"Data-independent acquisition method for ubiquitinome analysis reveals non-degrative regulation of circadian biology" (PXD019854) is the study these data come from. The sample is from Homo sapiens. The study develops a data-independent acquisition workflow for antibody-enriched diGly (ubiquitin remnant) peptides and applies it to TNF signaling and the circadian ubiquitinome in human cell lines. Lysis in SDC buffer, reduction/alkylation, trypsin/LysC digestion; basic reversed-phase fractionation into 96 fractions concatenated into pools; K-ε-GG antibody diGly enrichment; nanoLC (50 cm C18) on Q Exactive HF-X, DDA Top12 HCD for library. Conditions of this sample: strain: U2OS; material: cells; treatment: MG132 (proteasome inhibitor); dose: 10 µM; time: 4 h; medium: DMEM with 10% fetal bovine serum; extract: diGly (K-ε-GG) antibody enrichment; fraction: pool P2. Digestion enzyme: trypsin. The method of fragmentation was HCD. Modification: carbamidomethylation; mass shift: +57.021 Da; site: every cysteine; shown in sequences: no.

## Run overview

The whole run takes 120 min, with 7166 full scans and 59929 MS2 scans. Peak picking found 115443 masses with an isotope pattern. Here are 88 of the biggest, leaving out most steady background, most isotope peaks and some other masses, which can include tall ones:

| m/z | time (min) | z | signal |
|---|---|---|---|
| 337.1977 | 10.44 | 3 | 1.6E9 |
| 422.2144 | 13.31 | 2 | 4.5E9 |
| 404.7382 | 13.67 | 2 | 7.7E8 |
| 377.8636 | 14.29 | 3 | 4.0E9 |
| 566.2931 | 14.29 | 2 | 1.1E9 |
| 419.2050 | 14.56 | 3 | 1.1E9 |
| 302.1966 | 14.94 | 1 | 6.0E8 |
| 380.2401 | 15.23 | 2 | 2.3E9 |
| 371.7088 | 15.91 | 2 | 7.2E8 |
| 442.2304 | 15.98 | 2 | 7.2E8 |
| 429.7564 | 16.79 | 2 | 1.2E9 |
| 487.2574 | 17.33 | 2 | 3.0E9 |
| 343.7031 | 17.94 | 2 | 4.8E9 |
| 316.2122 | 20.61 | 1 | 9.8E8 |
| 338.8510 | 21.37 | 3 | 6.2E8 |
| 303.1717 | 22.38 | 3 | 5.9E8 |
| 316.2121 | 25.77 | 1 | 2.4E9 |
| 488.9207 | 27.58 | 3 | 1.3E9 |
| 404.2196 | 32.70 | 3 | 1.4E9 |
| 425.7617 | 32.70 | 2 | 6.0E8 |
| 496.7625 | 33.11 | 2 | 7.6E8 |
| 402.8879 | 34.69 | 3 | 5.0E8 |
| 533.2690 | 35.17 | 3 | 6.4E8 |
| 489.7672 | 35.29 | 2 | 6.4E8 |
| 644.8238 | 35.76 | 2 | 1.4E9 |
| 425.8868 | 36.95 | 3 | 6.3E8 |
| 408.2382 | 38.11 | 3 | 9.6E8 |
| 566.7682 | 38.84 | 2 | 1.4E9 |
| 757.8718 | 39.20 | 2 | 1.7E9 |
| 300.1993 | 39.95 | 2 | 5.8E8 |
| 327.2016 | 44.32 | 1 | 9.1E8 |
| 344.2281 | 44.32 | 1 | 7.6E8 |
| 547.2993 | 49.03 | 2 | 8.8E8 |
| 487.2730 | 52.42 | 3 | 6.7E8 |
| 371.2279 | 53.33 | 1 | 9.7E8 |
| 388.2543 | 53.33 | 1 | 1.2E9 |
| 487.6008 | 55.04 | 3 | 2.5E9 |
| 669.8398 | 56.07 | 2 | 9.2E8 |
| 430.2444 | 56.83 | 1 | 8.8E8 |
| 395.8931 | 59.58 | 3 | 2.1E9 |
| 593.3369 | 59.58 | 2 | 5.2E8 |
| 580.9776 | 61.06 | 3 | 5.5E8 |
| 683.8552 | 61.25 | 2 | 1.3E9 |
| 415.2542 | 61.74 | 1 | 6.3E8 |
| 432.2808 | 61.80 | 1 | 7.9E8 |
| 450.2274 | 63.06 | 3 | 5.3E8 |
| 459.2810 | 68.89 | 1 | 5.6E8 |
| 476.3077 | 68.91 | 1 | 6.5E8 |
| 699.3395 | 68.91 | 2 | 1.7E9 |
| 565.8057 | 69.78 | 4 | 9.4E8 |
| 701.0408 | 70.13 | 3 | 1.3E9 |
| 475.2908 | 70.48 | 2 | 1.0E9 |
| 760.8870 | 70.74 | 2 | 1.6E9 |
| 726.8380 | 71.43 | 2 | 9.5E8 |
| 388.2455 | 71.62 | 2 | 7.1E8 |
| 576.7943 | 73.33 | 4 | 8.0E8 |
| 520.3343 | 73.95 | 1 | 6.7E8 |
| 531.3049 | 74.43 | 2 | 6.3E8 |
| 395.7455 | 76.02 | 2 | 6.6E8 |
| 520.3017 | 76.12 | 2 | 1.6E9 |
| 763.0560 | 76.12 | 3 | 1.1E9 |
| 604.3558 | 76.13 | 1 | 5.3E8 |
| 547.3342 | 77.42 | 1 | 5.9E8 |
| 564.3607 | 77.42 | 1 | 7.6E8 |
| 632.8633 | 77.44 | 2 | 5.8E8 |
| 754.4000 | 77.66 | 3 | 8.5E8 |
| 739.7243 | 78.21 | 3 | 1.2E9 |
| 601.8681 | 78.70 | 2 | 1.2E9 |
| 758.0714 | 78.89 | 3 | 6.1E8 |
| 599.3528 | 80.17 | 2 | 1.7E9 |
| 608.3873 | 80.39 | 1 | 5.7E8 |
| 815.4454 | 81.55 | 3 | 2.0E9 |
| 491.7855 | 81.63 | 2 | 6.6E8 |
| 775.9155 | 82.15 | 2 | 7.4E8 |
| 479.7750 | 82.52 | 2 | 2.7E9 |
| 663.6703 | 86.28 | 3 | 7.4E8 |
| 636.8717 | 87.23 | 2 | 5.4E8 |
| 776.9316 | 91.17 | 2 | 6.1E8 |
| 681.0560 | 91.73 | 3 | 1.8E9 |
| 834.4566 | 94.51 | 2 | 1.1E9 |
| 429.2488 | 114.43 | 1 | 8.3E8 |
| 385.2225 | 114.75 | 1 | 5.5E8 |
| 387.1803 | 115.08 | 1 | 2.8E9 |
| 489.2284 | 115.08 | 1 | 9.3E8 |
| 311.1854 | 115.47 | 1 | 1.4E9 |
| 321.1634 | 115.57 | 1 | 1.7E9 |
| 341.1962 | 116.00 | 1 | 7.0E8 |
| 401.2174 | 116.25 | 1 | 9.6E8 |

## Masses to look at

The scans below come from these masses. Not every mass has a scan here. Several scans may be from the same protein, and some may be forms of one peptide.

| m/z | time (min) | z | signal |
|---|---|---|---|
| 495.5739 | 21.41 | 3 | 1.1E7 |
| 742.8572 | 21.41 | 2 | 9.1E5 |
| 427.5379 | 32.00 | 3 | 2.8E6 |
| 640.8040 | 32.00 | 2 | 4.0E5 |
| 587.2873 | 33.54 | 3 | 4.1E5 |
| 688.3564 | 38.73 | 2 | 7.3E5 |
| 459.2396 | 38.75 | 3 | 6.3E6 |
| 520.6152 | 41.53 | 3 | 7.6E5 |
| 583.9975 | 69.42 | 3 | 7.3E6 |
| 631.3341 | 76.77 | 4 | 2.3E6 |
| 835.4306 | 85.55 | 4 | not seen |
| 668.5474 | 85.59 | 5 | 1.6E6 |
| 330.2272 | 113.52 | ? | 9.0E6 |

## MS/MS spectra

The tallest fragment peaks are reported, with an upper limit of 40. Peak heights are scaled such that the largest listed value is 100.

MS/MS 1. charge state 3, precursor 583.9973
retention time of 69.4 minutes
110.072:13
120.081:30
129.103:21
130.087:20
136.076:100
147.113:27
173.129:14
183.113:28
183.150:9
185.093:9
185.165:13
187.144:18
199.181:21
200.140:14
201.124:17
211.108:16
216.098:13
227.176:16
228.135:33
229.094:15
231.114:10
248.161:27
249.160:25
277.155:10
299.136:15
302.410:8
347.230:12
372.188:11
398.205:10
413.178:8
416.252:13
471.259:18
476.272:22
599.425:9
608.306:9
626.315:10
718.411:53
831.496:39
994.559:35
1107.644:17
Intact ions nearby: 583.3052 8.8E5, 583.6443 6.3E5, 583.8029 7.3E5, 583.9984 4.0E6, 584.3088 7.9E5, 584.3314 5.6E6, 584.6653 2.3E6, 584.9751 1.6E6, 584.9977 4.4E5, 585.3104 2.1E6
Putative peptide: LNNTTVLYLK[+114.0429]EVTK (confident)
Protein: Ras-related GTP-binding protein C (RRAGC, Q9HB90) (or a close relative)
Interpreted peaks: y1-H2O 129.10, y1-NH3 130.09, imm Y 136.08, y1 147.11, internal TV-CO 173.13, internal TV-H2O 183.11, a2 200.14, internal TV 201.12, b2-NH3 211.11, internal NT 216.10, b2 228.14, internal NN 229.09, y2 248.16, internal LY-CO 249.16, internal LY 277.16, y3 347.23, internal K[+114.0429]E 372.19, y6++ 416.25, internal K[+114.0429]EV 471.26, y4 476.27, b6-NH3 626.32, y5 718.41, y6 831.50, y7 994.56, y8 1107.64

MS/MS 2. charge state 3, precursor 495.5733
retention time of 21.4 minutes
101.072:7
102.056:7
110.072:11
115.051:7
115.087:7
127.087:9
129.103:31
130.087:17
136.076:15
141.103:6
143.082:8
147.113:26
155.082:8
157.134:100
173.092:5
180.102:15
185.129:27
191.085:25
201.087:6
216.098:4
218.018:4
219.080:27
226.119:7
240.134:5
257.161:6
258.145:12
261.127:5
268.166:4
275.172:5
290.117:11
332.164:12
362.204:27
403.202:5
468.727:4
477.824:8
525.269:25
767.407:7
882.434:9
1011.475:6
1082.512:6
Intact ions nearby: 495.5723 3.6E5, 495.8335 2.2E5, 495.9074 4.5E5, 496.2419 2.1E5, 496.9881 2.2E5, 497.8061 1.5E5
Putative peptide: ALM[+15.9949]AAEDK[+114.0429]YSQK (confident)
Protein: Isoform 3 of Tropomyosin alpha-1 chain (TPM1, P09493-3) (or a close relative)
Interpreted peaks: imm Q 101.07, imm E 102.06, internal AA-CO 115.09, y1-H2O 129.10, y1-NH3 130.09, imm Y 136.08, internal AA 143.08, y1 147.11, a2 157.13, y3-NH3++ 173.09, b2 185.13, internal M[+15.9949]A-CO 191.09, internal AE 201.09, internal SQ 216.10, internal M[+15.9949]A 219.08, y2-H2O 257.16, y2-NH3 258.15, internal LM[+15.9949] 261.13, b3-CH4SO 268.17, y2 275.17, internal M[+15.9949]AA 290.12, b3 332.16, y3 362.20, b4 403.20, y4 525.27, y5 767.41, y6 882.43, y7 1011.48, y8 1082.51

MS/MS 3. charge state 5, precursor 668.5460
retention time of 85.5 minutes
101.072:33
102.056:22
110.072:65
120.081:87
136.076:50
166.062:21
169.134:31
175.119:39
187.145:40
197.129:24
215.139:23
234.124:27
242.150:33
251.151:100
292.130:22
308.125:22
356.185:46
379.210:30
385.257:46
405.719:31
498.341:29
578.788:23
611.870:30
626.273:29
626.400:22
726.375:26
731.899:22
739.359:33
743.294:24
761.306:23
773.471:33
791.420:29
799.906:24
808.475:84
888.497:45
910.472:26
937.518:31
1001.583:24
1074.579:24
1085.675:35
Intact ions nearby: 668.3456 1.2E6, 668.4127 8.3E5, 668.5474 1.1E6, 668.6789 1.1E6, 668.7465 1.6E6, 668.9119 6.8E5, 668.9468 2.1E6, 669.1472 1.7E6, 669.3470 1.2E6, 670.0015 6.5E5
Putative peptide: LNM[+15.9949]HNLVEPVNK[+114.0429]DLEFQLHEPFLLYR (fairly confident)
Protein: mRNA-decapping enzyme 1A (DCP1A, Q9NPI6)
Interpreted peaks: imm Q 101.07, imm E 102.06, imm H 110.07, imm F 120.08, imm Y 136.08, y1 175.12, internal QLH 379.21, b5 626.27, y11++ 731.90, b6 739.36, y18+++ 791.42, y6 808.48, y14++ 910.47, y7 937.52, y8 1074.58
Probably mixed in: YHQCATIQLDFQLPIR, charge 3, m/z 668.35; its peaks: y3 385.26, y4 498.34, y5 626.40, b6 761.31, y6 773.47, y7 888.50, y8 1001.58

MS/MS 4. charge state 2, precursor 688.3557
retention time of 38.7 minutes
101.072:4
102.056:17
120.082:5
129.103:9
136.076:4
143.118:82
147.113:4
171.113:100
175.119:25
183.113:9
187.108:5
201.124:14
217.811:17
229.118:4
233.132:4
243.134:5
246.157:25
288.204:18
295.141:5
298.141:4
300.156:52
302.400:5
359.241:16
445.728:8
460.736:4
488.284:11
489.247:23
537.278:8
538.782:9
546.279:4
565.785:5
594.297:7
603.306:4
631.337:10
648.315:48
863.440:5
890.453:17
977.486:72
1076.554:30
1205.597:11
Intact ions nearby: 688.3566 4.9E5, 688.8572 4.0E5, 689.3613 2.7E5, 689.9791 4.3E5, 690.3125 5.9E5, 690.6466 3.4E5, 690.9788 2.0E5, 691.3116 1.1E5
Putative peptide: GLEVSK[+114.0429]CEIAR (confident)
Protein: Coronin-1B (CORO1B, Q9BR76)
Interpreted peaks: imm E 102.06, a2 143.12, b2 171.11, y1 175.12, internal VS 187.11, internal EV-CO 201.12, internal EV 229.12, internal LE 243.13, y2 246.16, b3 300.16, y3 359.24, y6++ 445.73, y4 488.28, y7++ 489.25, y8++ 538.78, b9++ 565.79, y9-H2O++ 594.30, y9++ 603.31, y5 648.32, y6 890.45, y7 977.49, y8 1076.55, y9 1205.60

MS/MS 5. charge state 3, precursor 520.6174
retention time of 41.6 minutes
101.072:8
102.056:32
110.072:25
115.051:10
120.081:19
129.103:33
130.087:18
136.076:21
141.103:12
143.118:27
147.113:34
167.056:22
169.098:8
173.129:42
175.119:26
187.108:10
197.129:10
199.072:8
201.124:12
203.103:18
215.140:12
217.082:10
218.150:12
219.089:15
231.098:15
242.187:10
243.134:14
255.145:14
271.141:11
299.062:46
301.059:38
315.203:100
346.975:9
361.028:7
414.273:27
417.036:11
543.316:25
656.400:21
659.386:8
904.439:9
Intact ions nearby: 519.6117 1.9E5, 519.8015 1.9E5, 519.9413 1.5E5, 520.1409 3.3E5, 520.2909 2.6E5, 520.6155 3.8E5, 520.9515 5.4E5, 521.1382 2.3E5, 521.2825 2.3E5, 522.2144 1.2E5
Putative peptide: TK[+114.0429]LGSSSEIEVPAK (fairly confident)
Protein: MICOS complex subunit MIC27 (APOOL, Q6UXV4)
Interpreted peaks: imm E 102.06, y1-H2O 129.10, y1-NH3 130.09, y1 147.11, y2-NH3 201.12, y2 218.15, y3 315.20, y4 414.27, y5 543.32, y6 656.40, b8 904.44

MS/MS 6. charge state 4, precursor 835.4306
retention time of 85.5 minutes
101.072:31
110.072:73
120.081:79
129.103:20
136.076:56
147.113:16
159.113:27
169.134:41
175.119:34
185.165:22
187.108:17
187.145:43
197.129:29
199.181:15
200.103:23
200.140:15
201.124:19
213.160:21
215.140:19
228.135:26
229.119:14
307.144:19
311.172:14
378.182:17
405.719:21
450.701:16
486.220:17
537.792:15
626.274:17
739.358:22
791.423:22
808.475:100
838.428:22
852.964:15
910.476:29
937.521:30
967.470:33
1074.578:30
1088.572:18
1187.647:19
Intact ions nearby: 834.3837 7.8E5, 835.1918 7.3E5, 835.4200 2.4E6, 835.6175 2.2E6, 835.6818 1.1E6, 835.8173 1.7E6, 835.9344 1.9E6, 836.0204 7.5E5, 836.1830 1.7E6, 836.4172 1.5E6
Same neutral mass as scan 3, at another charge and at about the same time. Recurring here: that scan's b5, b6, y1, y6, y7, y8, y14++ and y18+++.
Putative peptide: LNM[+15.9949]HNLVEPVNK[+114.0429]DLEFQLHEPFLLYR (confident)
Protein: mRNA-decapping enzyme 1A (DCP1A, Q9NPI6)
Interpreted peaks: imm Q 101.07, imm H 110.07, imm F 120.08, imm Y 136.08, internal PV-CO 169.13, y1 175.12, internal LV-CO 185.17, internal PV 197.13, a2 200.14, internal VE-CO 201.12, internal LV 213.16, b2 228.14, internal VE 229.12, b3-CH4SO 311.17, y8++ 537.79, b5 626.27, b6 739.36, y18+++ 791.42, y6 808.48, b7 838.43, y13++ 852.96, y14++ 910.48, y7 937.52, b8 967.47, y8 1074.58, y16++ 1088.57

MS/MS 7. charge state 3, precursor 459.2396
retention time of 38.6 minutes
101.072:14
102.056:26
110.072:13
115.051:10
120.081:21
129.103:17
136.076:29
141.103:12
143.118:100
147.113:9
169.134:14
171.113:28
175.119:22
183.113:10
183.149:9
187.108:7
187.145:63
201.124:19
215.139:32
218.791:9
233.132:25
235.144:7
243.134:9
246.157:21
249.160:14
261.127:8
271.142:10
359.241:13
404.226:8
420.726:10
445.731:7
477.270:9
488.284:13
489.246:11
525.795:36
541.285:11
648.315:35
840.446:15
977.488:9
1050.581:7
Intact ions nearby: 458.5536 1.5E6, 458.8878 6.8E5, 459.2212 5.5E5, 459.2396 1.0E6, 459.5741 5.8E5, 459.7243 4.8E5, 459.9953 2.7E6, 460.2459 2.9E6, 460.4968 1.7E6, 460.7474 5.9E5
The same neutral mass as scan 4, in a different charge state and at about the same time. Recurring here: scan 4's y1, y2, y3, y4, y5, y6++, y7 and y7++.
Putative peptide: GLEVSK[+114.0429]CEIAR (confident)
Protein: Coronin-1B (CORO1B, Q9BR76)
Interpreted peaks: imm E 102.06, a2 143.12, b2 171.11, y1 175.12, y2 246.16, y3 359.24, y6++ 445.73, y4 488.28, y7++ 489.25, y5 648.32, y7 977.49

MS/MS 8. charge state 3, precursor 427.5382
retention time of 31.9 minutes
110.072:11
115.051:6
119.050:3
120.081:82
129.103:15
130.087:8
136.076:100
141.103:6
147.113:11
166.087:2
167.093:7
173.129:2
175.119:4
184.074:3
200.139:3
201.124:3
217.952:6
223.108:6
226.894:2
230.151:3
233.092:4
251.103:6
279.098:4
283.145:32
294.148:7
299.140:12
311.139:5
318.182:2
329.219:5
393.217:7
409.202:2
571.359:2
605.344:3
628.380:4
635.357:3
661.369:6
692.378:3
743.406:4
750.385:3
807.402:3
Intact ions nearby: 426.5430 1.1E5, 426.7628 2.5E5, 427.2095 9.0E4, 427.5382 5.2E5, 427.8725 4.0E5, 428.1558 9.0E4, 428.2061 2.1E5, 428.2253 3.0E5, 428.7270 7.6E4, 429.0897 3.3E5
Putative peptide: FYYDGK[+114.0429]VM[+15.9949]K (confident)
Protein: DNA topoisomerase 1 (TOP1, P11387)
Interpreted peaks: imm F 120.08, y1-H2O 129.10, y1-NH3 130.09, imm Y 136.08, y1 147.11, y2-CH4SO 230.15, internal YD-CO 251.10, internal YD 279.10, a2 283.15, y2 294.15, b2 311.14, y4++ 318.18, y3-CH4SO 329.22, y3 393.22, y4-CH4SO 571.36, y5-CH4SO 628.38, y4 635.36, y5 692.38, y6-CH4SO 743.41, y6 807.40

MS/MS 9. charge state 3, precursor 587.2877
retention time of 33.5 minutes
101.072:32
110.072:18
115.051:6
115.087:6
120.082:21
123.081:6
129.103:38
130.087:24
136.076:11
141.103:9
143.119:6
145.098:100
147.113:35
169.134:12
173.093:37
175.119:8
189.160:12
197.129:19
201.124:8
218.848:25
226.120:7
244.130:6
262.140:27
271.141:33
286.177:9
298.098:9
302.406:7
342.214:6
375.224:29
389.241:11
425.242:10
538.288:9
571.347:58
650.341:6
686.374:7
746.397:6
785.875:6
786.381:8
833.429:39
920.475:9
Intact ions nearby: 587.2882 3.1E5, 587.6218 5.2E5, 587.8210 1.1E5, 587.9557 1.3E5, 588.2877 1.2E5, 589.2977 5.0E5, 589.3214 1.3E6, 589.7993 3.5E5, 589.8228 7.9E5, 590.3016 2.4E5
Putative peptide: TAQCHK[+114.0429]SFDPVLDK (confident)
Protein: Ubiquinone biosynthesis O-methyltransferase, mitochondrial (COQ3, Q9NZJ6)
Interpreted peaks: imm Q 101.07, imm H 110.07, imm F 120.08, y1-H2O 129.10, y1-NH3 130.09, a2 145.10, y1 147.11, internal PV-CO 169.13, b2 173.09, internal PV 197.13, y2-H2O 244.13, y2 262.14, y5++ 286.18, internal CH 298.10, y3 375.22, internal DPVL 425.24, y5 571.35, y10++ 650.34, y6 686.37, y12-NH3++ 785.88, y12-NH3++ M+1 786.38, y8 920.48

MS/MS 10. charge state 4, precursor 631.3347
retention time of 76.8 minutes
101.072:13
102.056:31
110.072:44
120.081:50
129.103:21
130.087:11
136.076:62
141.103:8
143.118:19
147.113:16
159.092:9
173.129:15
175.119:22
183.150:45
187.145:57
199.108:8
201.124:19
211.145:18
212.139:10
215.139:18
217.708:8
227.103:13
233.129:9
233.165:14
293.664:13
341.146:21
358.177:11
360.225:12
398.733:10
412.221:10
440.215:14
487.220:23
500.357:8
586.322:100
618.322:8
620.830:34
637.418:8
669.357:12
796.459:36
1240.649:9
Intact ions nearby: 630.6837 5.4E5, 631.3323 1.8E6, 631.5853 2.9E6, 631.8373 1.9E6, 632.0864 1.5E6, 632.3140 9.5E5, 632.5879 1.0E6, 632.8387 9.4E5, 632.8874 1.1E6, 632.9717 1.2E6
Putative peptide: FLEHK[+114.0429]GPVFAPPYEPLPENVK (fairly confident)
Protein: DNA topoisomerase 1 (TOP1, P11387)
Interpreted peaks: imm E 102.06, imm H 110.07, imm F 120.08, y1-H2O 129.10, y1-NH3 130.09, imm Y 136.08, y1 147.11, internal PL-CO 183.15, internal EP-CO 199.11, internal PL 211.15, internal EP 227.10, a2 233.17, y5++ 293.66, internal PEN 341.15, internal PPY 358.18, y3 360.23, y7++ 398.73, internal PENV 440.22, internal PPYE 487.22, y5 586.32, b10++ 620.83, b11++ 669.36, y7 796.46, b10 1240.65

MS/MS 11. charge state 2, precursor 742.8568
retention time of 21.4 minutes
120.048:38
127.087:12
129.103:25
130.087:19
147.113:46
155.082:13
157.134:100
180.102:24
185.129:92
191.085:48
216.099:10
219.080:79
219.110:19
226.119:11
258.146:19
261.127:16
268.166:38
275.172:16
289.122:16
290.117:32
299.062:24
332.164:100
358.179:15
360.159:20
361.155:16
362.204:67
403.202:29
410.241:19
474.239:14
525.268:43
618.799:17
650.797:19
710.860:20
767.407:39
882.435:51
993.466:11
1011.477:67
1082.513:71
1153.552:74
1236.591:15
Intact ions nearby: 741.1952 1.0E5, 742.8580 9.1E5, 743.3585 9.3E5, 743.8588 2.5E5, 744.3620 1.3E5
Same neutral mass as scan 2, in a different charge state and at about the same time. Shared peaks include scan 2's y1, y2, y3, y4, y5, y6, y7 and y8.
Putative peptide: ALM[+15.9949]AAEDK[+114.0429]YSQK (confident)
Protein: Isoform 3 of Tropomyosin alpha-1 chain (TPM1, P09493-3) (or a close relative)
Interpreted peaks: y1-H2O 129.10, y1-NH3 130.09, y1 147.11, a2 157.13, b2 185.13, internal M[+15.9949]A-CO 191.09, internal SQ 216.10, internal M[+15.9949]A 219.08, y2-NH3 258.15, internal LM[+15.9949] 261.13, b3-CH4SO 268.17, y2 275.17, internal M[+15.9949]AA 290.12, b3 332.16, y3 362.20, b4 403.20, b5-CH4SO 410.24, b5 474.24, y4 525.27, y10-CH4SO++ 618.80, y10++ 650.80, prec-CH4SO++ 710.86, y5 767.41, y6 882.44, y7-H2O 993.47, y7 1011.48, y8 1082.51, y9 1153.55, y10-CH4SO 1236.59

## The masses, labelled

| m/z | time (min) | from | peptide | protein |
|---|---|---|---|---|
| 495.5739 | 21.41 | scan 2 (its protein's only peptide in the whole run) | ALM[+15.9949]AAEDK[+114.0429]YSQK | TPM1 (or a close relative) (rests on one peptide) |
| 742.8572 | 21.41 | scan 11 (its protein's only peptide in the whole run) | ALM[+15.9949]AAEDK[+114.0429]YSQK | TPM1 (or a close relative) (rests on one peptide) |
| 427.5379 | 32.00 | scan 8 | FYYDGK[+114.0429]VM[+15.9949]K | TOP1 |
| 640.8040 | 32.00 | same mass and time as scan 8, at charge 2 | FYYDGK[+114.0429]VM[+15.9949]K | TOP1 |
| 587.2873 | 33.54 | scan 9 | TAQCHK[+114.0429]SFDPVLDK | COQ3 |
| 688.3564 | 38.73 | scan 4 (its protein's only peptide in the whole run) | GLEVSK[+114.0429]CEIAR | CORO1B (rests on one peptide) |
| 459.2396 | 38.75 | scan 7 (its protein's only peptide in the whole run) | GLEVSK[+114.0429]CEIAR | CORO1B (rests on one peptide) |
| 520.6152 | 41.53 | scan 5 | TK[+114.0429]LGSSSEIEVPAK | APOOL |
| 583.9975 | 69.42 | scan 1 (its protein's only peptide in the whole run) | LNNTTVLYLK[+114.0429]EVTK | RRAGC (or a close relative) (rests on one peptide) |
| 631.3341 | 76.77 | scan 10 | FLEHK[+114.0429]GPVFAPPYEPLPENVK | TOP1 |
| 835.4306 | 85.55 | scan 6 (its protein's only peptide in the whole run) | LNM[+15.9949]HNLVEPVNK[+114.0429]DLEFQLHEPFLLYR | DCP1A (rests on one peptide) |
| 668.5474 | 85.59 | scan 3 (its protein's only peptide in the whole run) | LNM[+15.9949]HNLVEPVNK[+114.0429]DLEFQLHEPFLLYR | DCP1A (rests on one peptide) |
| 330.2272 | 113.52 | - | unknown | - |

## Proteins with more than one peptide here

- Scans 8 and 10: 2 peptides of DNA topoisomerase 1 (TOP1, P11387). These scans cover residues 219-248 of its 765 residues.